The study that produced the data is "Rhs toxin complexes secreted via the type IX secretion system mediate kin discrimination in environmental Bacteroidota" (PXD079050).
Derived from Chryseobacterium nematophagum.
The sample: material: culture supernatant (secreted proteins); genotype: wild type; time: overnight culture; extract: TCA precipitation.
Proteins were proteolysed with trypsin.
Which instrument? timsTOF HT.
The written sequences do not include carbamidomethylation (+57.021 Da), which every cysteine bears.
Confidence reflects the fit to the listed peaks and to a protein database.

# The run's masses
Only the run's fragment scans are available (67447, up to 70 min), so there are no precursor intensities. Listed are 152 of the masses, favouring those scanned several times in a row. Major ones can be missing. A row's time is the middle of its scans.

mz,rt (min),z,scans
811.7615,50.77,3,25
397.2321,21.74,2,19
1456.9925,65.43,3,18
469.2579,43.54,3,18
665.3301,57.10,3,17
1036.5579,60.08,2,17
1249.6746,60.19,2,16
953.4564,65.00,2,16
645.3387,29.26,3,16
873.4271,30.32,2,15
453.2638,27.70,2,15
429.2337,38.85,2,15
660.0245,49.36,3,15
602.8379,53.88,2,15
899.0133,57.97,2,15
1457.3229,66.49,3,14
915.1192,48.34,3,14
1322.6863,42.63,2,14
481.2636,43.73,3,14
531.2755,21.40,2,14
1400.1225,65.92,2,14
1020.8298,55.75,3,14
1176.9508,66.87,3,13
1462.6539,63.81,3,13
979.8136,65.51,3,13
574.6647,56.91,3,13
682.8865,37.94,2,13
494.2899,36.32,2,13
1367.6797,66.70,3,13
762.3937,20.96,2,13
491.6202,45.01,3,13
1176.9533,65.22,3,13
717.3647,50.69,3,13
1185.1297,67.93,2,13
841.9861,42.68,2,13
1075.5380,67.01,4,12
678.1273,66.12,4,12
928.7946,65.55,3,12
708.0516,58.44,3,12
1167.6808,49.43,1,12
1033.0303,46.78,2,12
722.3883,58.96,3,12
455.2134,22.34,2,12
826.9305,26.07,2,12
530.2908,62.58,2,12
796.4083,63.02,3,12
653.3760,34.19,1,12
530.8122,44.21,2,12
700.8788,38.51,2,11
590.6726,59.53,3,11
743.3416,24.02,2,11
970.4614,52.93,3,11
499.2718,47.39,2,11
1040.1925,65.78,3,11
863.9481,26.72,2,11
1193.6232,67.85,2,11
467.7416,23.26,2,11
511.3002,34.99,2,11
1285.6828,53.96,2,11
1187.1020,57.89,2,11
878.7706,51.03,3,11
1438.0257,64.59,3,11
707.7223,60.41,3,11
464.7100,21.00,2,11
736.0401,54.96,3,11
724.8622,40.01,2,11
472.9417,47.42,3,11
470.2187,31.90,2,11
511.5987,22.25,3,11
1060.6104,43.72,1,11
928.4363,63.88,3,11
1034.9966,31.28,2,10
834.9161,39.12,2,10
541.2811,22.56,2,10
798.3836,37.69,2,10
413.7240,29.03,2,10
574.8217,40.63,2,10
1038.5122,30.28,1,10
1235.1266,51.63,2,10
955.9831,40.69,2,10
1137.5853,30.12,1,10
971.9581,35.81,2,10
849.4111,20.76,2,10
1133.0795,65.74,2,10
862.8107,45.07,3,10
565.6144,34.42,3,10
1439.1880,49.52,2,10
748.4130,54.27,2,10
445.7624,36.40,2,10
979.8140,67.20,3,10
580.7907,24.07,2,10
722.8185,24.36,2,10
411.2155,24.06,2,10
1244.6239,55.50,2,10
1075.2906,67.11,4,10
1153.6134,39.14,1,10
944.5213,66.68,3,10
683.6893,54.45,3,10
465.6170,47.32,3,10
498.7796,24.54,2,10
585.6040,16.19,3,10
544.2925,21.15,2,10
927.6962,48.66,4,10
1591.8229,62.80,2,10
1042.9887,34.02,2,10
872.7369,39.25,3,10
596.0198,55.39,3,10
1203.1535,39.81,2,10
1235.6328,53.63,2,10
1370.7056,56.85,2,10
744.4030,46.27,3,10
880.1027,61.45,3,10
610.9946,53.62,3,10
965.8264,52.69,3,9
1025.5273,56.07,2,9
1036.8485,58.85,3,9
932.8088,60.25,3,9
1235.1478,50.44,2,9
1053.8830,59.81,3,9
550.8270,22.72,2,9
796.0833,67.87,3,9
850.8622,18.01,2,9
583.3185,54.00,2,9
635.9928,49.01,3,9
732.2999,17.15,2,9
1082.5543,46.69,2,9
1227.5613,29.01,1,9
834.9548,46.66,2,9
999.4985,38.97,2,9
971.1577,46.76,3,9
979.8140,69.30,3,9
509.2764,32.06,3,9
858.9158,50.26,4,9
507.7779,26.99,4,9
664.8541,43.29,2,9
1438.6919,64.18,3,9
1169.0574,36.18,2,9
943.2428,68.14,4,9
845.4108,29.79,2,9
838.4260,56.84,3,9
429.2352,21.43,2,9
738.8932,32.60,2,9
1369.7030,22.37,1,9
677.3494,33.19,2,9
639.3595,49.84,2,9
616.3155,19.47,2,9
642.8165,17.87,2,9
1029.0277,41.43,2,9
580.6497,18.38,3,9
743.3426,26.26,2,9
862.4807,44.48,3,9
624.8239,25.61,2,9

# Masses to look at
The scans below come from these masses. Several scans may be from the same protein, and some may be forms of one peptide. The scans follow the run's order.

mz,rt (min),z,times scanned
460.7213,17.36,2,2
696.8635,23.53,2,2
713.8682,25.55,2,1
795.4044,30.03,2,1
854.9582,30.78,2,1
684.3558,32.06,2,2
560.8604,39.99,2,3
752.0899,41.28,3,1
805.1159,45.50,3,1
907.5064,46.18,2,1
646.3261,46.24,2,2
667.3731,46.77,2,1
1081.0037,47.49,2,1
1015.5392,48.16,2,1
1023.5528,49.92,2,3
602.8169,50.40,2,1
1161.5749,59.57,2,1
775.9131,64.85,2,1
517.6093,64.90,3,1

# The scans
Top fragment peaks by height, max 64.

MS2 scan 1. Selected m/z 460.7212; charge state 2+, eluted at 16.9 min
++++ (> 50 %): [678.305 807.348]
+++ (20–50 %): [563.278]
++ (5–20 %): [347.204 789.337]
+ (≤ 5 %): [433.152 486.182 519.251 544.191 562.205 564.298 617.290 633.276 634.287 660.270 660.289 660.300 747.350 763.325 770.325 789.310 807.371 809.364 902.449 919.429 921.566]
Peak assignments: 347.204 (y3), 563.278 (y5), 660.300 (y6-H2O), 678.305 (y6), 789.337 (y7-H2O), 807.348 (y7)
Sequences that fit:
- IEDTDTAR, 99%
Source protein: Glutamate--tRNA ligase (gltX, A0A3M7L6E8)

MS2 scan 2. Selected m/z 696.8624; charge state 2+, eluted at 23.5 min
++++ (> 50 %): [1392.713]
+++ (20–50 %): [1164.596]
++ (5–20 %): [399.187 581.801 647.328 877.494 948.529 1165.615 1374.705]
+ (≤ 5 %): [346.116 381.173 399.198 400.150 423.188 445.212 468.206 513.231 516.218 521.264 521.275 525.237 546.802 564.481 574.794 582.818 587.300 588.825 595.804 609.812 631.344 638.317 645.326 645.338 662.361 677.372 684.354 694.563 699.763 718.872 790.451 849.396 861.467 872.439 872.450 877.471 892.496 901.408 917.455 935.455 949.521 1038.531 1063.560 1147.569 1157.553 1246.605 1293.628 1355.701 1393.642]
Peak assignments: 521.275 (y4), 638.317 (y11-H2O++), 647.328 (y11++), 677.372 (y5), 790.451 (y6), 872.450 (b8), 877.494 (y7), 948.529 (y8), 1063.560 (y9), 1147.569 (y10-NH3), 1164.596 (y10), 1246.605 (b11), 1293.628 (y11), 1392.713 (parent)
Sequences that fit:
- VETDASLRPNYK, 99%
Source protein: SPOR domain-containing protein (D1632_02780, A0A3M7LFN8)

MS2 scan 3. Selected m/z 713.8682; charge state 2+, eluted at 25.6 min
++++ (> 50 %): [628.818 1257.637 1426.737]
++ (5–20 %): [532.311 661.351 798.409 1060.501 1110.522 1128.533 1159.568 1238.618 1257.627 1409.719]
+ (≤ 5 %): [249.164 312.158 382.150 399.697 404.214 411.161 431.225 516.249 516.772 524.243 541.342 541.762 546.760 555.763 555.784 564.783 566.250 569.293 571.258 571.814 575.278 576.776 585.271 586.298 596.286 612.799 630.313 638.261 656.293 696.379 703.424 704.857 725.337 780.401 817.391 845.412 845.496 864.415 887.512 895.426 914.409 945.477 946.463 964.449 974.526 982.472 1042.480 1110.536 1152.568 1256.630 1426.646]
Peak assignments: 312.158 (internal PVD), 404.214 (y3), 524.243 (internal HEKE), 532.311 (y4), 596.286 (internal PVDFH), 628.818 (y10++), 661.351 (y5), 704.857 (parent-H2O++), 780.401 (y6-H2O), 798.409 (y6), 895.426 (b8), 945.477 (y7), 1060.501 (y8), 1152.568 (b10), 1159.568 (y9), 1238.618 (y10-H2O), 1256.630 (y10), 1257.627 (y10 isotope), 1426.737 (parent)
Sequences that fit:
- GIPVDFHEKEQK, 99%
Source protein: DNA gyrase subunit B (gyrB, A0A3M7LE04)

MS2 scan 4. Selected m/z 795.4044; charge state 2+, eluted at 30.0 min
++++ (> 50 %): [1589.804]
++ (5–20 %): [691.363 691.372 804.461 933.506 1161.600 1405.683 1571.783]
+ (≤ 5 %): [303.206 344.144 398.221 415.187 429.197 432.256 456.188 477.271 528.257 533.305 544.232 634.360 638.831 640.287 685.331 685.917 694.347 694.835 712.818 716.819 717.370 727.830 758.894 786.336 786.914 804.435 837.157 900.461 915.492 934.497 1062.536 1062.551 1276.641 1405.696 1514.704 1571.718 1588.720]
Peak assignments: 344.144 (internal EDV), 429.197 (b4), 432.256 (y3), 528.257 (b5), 533.305 (y4), 634.360 (y5), 638.831 (y11++), 691.372 (y6), 694.347 (y12-H2O++), 694.835 (y12-NH3++), 786.336 (b7), 804.461 (y7), 915.492 (y8-H2O), 933.506 (y8), 1062.536 (y9), 1161.600 (y10), 1276.641 (y11), 1405.683 (y12), 1589.804 (parent)
Sequences that fit:
- ALEDVEEIGTTEKR, 99%
Source protein: DNA gyrase subunit B (gyrB, A0A3M7LE04)

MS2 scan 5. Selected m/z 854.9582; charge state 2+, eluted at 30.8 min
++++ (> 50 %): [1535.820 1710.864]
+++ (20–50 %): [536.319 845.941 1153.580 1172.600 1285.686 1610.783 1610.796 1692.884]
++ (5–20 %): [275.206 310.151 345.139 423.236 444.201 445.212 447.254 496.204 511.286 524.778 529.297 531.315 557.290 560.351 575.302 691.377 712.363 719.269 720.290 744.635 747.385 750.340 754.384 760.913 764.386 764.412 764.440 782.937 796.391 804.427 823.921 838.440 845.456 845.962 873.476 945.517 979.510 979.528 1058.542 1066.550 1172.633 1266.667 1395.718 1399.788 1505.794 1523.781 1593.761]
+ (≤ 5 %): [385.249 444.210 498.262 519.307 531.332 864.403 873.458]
Peak assignments: 310.151 (b3), 423.236 (b4), 531.315 (y5), 536.319 (b5), 691.377 (y13-NH3++), 747.385 (b7-NH3), 764.412 (b7), 845.456 (parent-H2O++), 845.941 (parent-NH3++), 845.962 (parent-H2O++ isotope), 873.476 (y8), 1058.542 (y10), 1172.600 (y11), 1285.686 (y12), 1535.820 (y14)
Sequences that fit:
- TAHIINNANEVSLSPK via the M+1 peak, 90%
Source protein: DUF2891 domain-containing protein (D1632_09125, A0A3M7LAI5)
Probable co-eluting peptide: VSQELSSTNGFLGDKK (2+), giving 275.206 (y2), 444.210 (b4), 447.254 (y4), 557.290 (b5), 979.528 (y9), 1066.550 (y10), 1153.580 (y11), 1266.667 (y12), 1395.718 (y13), 1523.781 (y14), 1610.796 (y15)

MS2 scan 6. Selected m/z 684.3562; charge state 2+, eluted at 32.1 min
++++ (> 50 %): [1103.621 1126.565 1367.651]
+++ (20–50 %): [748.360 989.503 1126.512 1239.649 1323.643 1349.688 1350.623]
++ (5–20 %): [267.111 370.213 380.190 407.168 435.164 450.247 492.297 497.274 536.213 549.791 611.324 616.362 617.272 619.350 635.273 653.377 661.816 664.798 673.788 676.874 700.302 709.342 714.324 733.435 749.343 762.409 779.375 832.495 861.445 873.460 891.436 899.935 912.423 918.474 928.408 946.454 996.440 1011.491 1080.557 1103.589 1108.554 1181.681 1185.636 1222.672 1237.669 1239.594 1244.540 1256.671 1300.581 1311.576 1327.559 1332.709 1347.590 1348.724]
Peak assignments: 450.247 (y3), 619.350 (b5), 749.343 (y6), 912.423 (y7), 918.474 (b8), 1011.491 (y8), 1126.512 (y9), 1239.594 (y10)
Sequences that fit:
- KIDVYSPDQFR, 90%
Source protein: SusC/RagA family TonB-linked outer membrane protein (D1631_09325, A0A3M7TF19)

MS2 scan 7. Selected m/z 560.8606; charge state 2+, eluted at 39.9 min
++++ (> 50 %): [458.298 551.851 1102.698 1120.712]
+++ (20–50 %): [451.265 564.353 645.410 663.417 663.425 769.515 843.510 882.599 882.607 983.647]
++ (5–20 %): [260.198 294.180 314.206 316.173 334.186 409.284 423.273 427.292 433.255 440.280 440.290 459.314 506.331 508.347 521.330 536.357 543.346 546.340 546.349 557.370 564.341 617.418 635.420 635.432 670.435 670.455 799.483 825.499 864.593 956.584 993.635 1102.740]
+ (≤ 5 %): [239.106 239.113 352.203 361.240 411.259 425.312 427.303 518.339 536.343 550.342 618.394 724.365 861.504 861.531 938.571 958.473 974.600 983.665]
Peak assignments: 239.113 (b2), 260.198 (y2), 314.206 (internal TLV), 334.186 (b3-H2O), 352.203 (b3), 361.240 (y3), 411.259 (internal LVPT), 423.273 (a4), 425.312 (internal LVLV), 427.292 (internal TLVL), 433.255 (b4-H2O), 440.290 (y4-H2O), 451.265 (b4), 458.298 (y4), 536.357 (a5), 546.340 (b5-H2O), 551.851 (parent-H2O++), 557.370 (y5), 564.353 (b5), 635.420 (a6), 645.410 (b6-H2O), 663.417 (b6), 670.455 (y6), 769.515 (y7), 843.510 (b8-H2O), 861.531 (b8), 864.593 (y8-H2O), 882.599 (y8), 956.584 (b9-H2O), 974.600 (b9), 983.647 (y9), 1120.712 (parent)
Sequences that fit:
- HTLVLVPTLK, 99%
Source protein: Uncharacterized protein (D1632_04535, A0A3M7LG06)

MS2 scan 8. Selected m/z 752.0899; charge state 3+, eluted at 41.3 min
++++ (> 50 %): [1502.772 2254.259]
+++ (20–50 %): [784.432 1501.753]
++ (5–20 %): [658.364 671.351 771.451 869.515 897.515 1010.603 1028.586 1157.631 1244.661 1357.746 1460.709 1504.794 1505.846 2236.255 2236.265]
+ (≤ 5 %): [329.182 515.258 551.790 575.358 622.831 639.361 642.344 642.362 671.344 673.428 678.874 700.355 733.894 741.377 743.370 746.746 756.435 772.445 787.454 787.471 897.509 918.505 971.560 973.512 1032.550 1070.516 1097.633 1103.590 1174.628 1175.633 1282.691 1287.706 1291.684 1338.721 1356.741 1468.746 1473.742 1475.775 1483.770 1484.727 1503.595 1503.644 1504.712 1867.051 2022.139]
Peak assignments: 515.258 (b5), 622.831 (y12++), 642.344 (b13++), 658.364 (y6), 671.344 (b7), 733.894 (b15-NH3++), 756.435 (a8), 771.451 (y7), 784.432 (b8), 897.515 (b9), 971.560 (y9), 1010.603 (b10), 1028.586 (y10), 1097.633 (b11), 1157.631 (y11), 1244.661 (y12), 1357.746 (y13), 1867.051 (b18), 2254.259 (parent)
Sequences that fit:
- RAASEVGLILSEGTVINRPGSK, 99%
Source protein: 12-oxophytodienoate reductase (D1632_08470, A0A3M7LA77)
Probable co-eluting peptide: SQIAANMNVNVTLK (2+), giving 329.182 (b3), 673.428 (y6), 787.471 (y7), 918.505 (y8), 1032.550 (y9), 1103.590 (y10), 1174.628 (y11), 1287.706 (y12)

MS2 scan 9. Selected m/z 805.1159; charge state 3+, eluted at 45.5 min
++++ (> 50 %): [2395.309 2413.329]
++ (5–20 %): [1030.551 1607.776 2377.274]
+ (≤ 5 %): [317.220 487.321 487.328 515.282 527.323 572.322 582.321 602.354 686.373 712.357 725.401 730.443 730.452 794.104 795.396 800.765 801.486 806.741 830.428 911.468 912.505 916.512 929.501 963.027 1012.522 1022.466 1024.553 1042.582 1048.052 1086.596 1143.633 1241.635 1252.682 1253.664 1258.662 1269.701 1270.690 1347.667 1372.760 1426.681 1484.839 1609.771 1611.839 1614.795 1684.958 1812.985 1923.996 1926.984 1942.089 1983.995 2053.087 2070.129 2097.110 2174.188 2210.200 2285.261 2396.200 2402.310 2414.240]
Peak assignments: 317.220 (y3), 487.321 (y5), 572.322 (y11++), 582.321 (b5-H2O), 602.354 (y6), 686.373 (y13++), 712.357 (b6-NH3), 730.443 (y7), 801.486 (y8), 830.428 (b7), 911.468 (b8-H2O), 916.512 (y9), 929.501 (b8), 963.027 (y18-NH3++), 1024.553 (b9-H2O), 1030.551 (y10), 1042.582 (b9), 1086.596 (y20++), 1143.633 (y11), 1241.635 (y12-NH3), 1252.682 (b11-H2O), 1253.664 (b11-NH3), 1258.662 (y12), 1270.690 (b11), 1484.839 (y14), 1684.958 (y16), 1926.984 (b17), 1942.089 (y18), 1983.995 (b18), 2053.087 (y19-H2O), 2097.110 (b19), 2210.200 (b20), 2285.261 (y21), 2413.329 (parent)
Sequences that fit:
- QLTEKETVILDLNDAKDGLIGK, 99%
Source protein: ATP-dependent Clp protease ATP-binding subunit (D1631_03040, A0A3M7LEQ3)

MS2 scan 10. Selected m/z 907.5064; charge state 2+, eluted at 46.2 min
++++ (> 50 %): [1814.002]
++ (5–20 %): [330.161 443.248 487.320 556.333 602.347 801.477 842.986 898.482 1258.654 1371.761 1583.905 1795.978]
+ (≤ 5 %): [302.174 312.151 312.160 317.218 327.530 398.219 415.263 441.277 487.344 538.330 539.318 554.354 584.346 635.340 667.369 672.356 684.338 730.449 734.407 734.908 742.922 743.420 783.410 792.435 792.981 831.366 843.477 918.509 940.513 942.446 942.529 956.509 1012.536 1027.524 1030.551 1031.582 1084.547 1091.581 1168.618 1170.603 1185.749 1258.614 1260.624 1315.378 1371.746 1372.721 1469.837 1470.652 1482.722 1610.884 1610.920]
Compared with scan 9, this peptide measures about 599.33 Da lighter. Recurring here: scan 9's y3, y5, y6, y7, y8, y10 and y12. Shifted by that mass: scan 9's b9 to 443.248 (b4 here), b20 to 1610.884 (b15 here).
Peak assignments: 302.174 (a3), 312.160 (b3-H2O), 317.218 (y3), 330.161 (b3), 443.248 (b4), 487.320 (y5), 538.330 (b5-H2O), 556.333 (b5), 584.346 (y6-H2O), 602.347 (y6), 684.338 (b13-NH3++), 730.449 (y7), 734.407 (y14-NH3++), 734.908 (y14-NH3++ isotope), 742.922 (y14++), 743.420 (y14++ isotope), 801.477 (y8), 842.986 (y16++), 898.482 (b8), 1012.536 (y10-H2O), 1030.551 (y10), 1084.547 (b10), 1258.654 (y12), 1371.746 (y13), 1583.905 (y15), 1610.884 (b15)
Sequences that fit:
- ETVILDLNDAKDGLIGK, 99%
Source protein: ATP-dependent Clp protease ATP-binding subunit (D1631_03040, A0A3M7LEQ3)

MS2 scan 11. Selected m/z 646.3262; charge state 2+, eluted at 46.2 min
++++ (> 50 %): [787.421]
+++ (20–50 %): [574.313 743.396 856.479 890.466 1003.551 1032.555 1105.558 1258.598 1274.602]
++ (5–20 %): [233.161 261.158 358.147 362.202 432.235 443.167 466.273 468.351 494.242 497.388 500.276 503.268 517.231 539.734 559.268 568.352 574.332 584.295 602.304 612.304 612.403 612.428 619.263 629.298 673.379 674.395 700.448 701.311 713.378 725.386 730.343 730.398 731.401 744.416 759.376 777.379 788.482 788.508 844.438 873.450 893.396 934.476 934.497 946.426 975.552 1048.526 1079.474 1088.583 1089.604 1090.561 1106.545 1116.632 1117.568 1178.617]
Peak assignments: 358.147 (b3), 432.235 (y3), 503.268 (y4), 574.313 (y5), 619.263 (b6), 673.379 (y6), 701.311 (b7-NH3), 713.378 (y7-NH3), 730.398 (y7), 787.421 (y8), 934.497 (y9), 1048.526 (y10), 1105.558 (y11)
Sequences that fit:
- WGNFGGVAAAWR, 99%
Source protein: SusC/RagA family TonB-linked outer membrane protein (D1631_09325, A0A3M7TF19)

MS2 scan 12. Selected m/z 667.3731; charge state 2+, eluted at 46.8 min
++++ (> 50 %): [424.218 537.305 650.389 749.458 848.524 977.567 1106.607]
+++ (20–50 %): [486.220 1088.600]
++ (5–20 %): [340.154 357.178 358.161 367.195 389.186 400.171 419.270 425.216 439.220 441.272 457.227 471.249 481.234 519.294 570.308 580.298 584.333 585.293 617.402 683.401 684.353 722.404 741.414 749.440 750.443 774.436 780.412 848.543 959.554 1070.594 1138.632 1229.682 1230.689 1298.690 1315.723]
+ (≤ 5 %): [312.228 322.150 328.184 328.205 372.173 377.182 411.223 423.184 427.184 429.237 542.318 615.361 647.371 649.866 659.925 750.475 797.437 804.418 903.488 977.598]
Peak assignments: 312.228 (internal VVL), 340.154 (b3-NH3), 357.178 (b3), 358.161 (internal EEV), 367.195 (y3), 424.218 (y4), 441.272 (internal EVVL), 457.227 (internal EEVV), 471.249 (internal IEEV), 486.220 (b4), 537.305 (y5), 585.293 (b5), 650.389 (y6), 684.353 (b6), 749.458 (y7), 780.412 (b7-NH3), 797.437 (b7), 848.524 (y8), 959.554 (y9-H2O), 977.567 (y9), 1088.600 (y10-H2O), 1106.607 (y10)
Sequences that fit:
- NIEEVVLIGYGK, 99%
Source protein: SusC/RagA family TonB-linked outer membrane protein (D1631_09325, A0A3M7TF19)

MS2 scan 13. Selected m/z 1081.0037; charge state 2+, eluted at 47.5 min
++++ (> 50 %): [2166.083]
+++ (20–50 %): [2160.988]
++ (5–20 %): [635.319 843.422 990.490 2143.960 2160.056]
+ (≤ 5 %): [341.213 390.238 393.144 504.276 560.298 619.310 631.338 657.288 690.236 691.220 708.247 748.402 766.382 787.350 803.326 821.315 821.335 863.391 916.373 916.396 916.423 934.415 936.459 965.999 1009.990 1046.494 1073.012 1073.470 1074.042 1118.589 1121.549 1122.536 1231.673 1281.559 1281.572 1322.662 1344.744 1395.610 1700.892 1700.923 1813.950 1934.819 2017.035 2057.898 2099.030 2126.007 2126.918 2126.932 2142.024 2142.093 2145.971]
Peak assignments: 341.213 (b3), 390.238 (y4), 504.276 (b4), 619.310 (b5), 635.319 (y6), 748.402 (y7), 766.382 (b6), 863.391 (b7-NH3), 936.459 (y9), 1121.549 (y11), 1281.572 (y12), 1395.610 (y13), 1934.819 (y17), 2160.988 (parent)
Sequences that fit:
- LLNYDFNCANGMIMNTAAK, 90%
Source protein: Uncharacterized protein (D1632_04535, A0A3M7LG06)

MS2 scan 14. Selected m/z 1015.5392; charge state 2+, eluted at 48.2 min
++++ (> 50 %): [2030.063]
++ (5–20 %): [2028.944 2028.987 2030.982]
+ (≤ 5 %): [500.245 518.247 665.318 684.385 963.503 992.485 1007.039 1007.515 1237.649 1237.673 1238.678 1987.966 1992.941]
Peak assignments: 500.245 (b5-H2O), 518.247 (b5), 665.318 (b6), 963.503 (y16-NH3++), 1007.039 (parent-NH3++), 1237.649 (y10), 2030.063 (parent)
Sequences that fit:
- STESLFKPFTYNNLQLK, 60%
Source protein: 12-oxophytodienoate reductase (D1632_08470, A0A3M7LA77), if the peptide is right

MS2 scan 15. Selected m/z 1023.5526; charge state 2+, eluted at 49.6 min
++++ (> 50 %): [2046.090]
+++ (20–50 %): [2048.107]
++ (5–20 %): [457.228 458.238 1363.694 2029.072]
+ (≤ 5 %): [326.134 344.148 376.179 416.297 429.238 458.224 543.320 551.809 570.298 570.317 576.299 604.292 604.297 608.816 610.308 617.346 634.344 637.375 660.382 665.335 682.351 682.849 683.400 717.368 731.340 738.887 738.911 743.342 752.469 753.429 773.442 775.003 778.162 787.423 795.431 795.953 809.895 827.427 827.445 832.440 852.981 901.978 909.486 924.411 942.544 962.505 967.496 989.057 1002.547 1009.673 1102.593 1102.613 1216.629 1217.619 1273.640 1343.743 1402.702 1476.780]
Peak assignments: 326.134 (b3-H2O), 344.148 (b3), 416.297 (y3), 457.228 (b4), 570.317 (b5), 608.816 (y10++), 682.351 (y11++), 682.849 (y11++ isotope), 683.400 (b6), 738.887 (y12++), 795.431 (y13++), 909.486 (y15++), 1102.593 (y9), 1216.629 (y10), 1363.694 (y11), 1476.780 (y12), 2046.090 (parent)
Sequences that fit:
- IDDIIIFNSLEQNDIKR, 99%
Source protein: ATP-dependent Clp protease ATP-binding subunit (D1631_03040, A0A3M7LEQ3)

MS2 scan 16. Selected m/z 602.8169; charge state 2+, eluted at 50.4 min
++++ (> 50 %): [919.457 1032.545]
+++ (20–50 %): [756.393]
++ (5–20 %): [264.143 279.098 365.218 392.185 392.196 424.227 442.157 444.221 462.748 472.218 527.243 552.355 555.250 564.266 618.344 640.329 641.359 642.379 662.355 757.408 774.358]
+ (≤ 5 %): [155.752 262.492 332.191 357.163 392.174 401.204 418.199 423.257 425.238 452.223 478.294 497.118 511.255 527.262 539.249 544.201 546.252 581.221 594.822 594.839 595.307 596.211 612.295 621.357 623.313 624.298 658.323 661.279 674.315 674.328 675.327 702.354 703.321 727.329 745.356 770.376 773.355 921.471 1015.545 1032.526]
Peak assignments: 279.098 (internal YD), 365.218 (y3), 442.157 (internal YDY), 539.249 (internal DYLF), 546.252 (b5-H2O), 564.266 (b5), 641.359 (y5), 727.329 (b6), 756.393 (y6), 919.457 (y7), 1032.545 (y8)
Sequences that fit:
- TALYDYLFAK, 99%
Source protein: Glutamate--tRNA ligase (gltX, A0A3M7L6E8)

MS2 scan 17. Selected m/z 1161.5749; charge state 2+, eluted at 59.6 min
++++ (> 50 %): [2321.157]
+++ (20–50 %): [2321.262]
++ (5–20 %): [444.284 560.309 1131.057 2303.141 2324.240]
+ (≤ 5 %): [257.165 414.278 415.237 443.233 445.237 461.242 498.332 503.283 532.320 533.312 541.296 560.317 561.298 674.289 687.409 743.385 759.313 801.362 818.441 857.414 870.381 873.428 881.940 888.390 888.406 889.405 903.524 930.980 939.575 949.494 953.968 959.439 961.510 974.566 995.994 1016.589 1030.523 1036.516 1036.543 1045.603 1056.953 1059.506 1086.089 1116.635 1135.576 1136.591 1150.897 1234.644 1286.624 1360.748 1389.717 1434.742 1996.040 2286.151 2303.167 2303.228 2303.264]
Peak assignments: 444.284 (y4), 687.409 (y7), 818.441 (y8), 870.381 (b8-H2O), 888.390 (b8), 949.494 (y9), 959.439 (b9), 1036.516 (y10), 1135.576 (y11), 1234.644 (y12), 1286.624 (b12), 1434.742 (y14)
Sequences that fit:
- ETVSEENVAEVVSMMSGVPVTK, 90%
Source protein: ATP-dependent Clp protease ATP-binding subunit (D1631_03040, A0A3M7LEQ3)

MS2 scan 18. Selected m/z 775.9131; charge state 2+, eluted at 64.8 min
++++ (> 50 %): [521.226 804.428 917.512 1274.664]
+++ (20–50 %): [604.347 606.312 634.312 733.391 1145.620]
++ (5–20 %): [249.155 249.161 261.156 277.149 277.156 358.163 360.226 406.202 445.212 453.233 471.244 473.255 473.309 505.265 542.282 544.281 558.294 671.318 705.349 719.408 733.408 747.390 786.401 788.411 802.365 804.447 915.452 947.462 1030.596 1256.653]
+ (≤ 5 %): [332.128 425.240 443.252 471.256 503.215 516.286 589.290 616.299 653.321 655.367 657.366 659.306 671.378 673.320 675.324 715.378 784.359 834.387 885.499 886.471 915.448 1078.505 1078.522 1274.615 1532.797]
Peak assignments: 249.161 (a2), 261.156 (y2), 277.156 (b2), 332.128 (internal AEM), 358.163 (internal IED), 360.226 (y3), 406.202 (b3), 445.212 (internal LAEM), 471.244 (internal IEDL), 473.309 (y4), 503.215 (b4-H2O), 521.226 (b4), 604.347 (y5), 606.312 (a5), 616.299 (b5-H2O), 634.312 (b5), 715.378 (y6-H2O), 733.391 (y6), 747.390 (b6), 804.428 (y7), 917.512 (y8), 947.462 (b8), 1030.596 (y9), 1078.505 (b9), 1145.620 (y10), 1256.653 (y11-H2O), 1274.664 (y11)
Sequences that fit:
- YIEDLLAEMLVNK, 99%
Source protein: ATP-dependent Clp protease ATP-binding subunit (D1631_03040, A0A3M7LEQ3)

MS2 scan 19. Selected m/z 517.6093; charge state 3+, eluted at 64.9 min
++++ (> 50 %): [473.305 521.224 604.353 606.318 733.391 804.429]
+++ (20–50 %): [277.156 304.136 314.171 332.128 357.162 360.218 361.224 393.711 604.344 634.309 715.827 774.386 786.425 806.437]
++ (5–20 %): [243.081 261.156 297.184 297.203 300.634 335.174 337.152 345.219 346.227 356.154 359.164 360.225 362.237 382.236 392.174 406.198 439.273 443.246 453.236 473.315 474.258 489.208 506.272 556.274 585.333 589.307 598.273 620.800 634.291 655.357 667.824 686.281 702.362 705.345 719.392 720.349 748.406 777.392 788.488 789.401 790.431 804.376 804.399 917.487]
The same neutral mass as scan 18, at another charge and at about the same time. The peaks in common include scan 18's b4, b5, y2, y3, y4, y5, y6 and y7.
Peak assignments: 261.156 (y2), 277.156 (b2), 314.171 (internal LAE), 332.128 (internal AEM), 360.225 (y3), 393.711 (y7-H2O++), 406.198 (b3), 473.305 (y4), 521.224 (b4), 604.353 (y5), 606.318 (a5), 634.309 (b5), 733.391 (y6), 786.425 (y7-H2O), 804.429 (y7)
Sequences that fit:
- YIEDLLAEMLVNK, 99%
Source protein: ATP-dependent Clp protease ATP-binding subunit (D1631_03040, A0A3M7LEQ3)

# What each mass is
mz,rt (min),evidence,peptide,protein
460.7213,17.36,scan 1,IEDTDTAR,gltX
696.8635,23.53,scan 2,VETDASLRPNYK,SPOR domain-containing protein (A0A3M7LFN8)
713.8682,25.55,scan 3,GIPVDFHEKEQK,gyrB
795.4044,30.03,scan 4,ALEDVEEIGTTEKR,gyrB
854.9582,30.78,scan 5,TAHIINNANEVSLSPK via the M+1 peak,DUF2891 domain-containing protein (A0A3M7LAI5)
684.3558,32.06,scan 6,KIDVYSPDQFR,SusC/RagA family TonB-linked outer membrane protein (A0A3M7TF19)
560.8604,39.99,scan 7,HTLVLVPTLK,Uncharacterized protein (A0A3M7LG06)
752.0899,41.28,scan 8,RAASEVGLILSEGTVINRPGSK,12-oxophytodienoate reductase (A0A3M7LA77)
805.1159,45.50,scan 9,QLTEKETVILDLNDAKDGLIGK,ATP-dependent Clp protease ATP-binding subunit (A0A3M7LEQ3)
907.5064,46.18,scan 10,ETVILDLNDAKDGLIGK,ATP-dependent Clp protease ATP-binding subunit (A0A3M7LEQ3)
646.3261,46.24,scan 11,WGNFGGVAAAWR,SusC/RagA family TonB-linked outer membrane protein (A0A3M7TF19)
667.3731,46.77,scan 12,NIEEVVLIGYGK,SusC/RagA family TonB-linked outer membrane protein (A0A3M7TF19)
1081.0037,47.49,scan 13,LLNYDFNCANGMIMNTAAK,Uncharacterized protein (A0A3M7LG06)
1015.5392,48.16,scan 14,STESLFKPFTYNNLQLK (uncertain),"12-oxophytodienoate reductase (A0A3M7LA77), if the peptide is right"
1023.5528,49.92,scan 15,IDDIIIFNSLEQNDIKR,ATP-dependent Clp protease ATP-binding subunit (A0A3M7LEQ3)
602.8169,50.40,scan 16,TALYDYLFAK,gltX
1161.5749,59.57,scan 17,ETVSEENVAEVVSMMSGVPVTK,ATP-dependent Clp protease ATP-binding subunit (A0A3M7LEQ3)
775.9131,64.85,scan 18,YIEDLLAEMLVNK,ATP-dependent Clp protease ATP-binding subunit (A0A3M7LEQ3)
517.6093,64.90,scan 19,YIEDLLAEMLVNK,ATP-dependent Clp protease ATP-binding subunit (A0A3M7LEQ3)

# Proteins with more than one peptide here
- Scans 1 and 16: 2 peptides of Glutamate--tRNA ligase (gltX, A0A3M7L6E8). These scans cover residues 23-32 and 42-49 of its 578 residues.
- Scans 3 and 4: 2 peptides of DNA gyrase subunit B (gyrB, A0A3M7LE04). These scans cover residues 77-88 and 150-163 of its 644 residues.
- Scans 6, 11 and 12: 3 peptides of SusC/RagA family TonB-linked outer membrane protein (D1631_09325, A0A3M7TF19). These scans cover residues 16-27, 165-175 and 496-507 of its 886 residues.
- Scans 7 and 13: 2 peptides of Uncharacterized protein (D1632_04535, A0A3M7LG06). These scans cover residues 114-123 and 131-149 of its 176 residues.
- Scans 9, 10, 15, 17, 18 and 19: 5 peptides of ATP-dependent Clp protease ATP-binding subunit (D1631_03040, A0A3M7LEQ3). These scans cover residues 491-512, 729-745 and 796-830 of its 844 residues.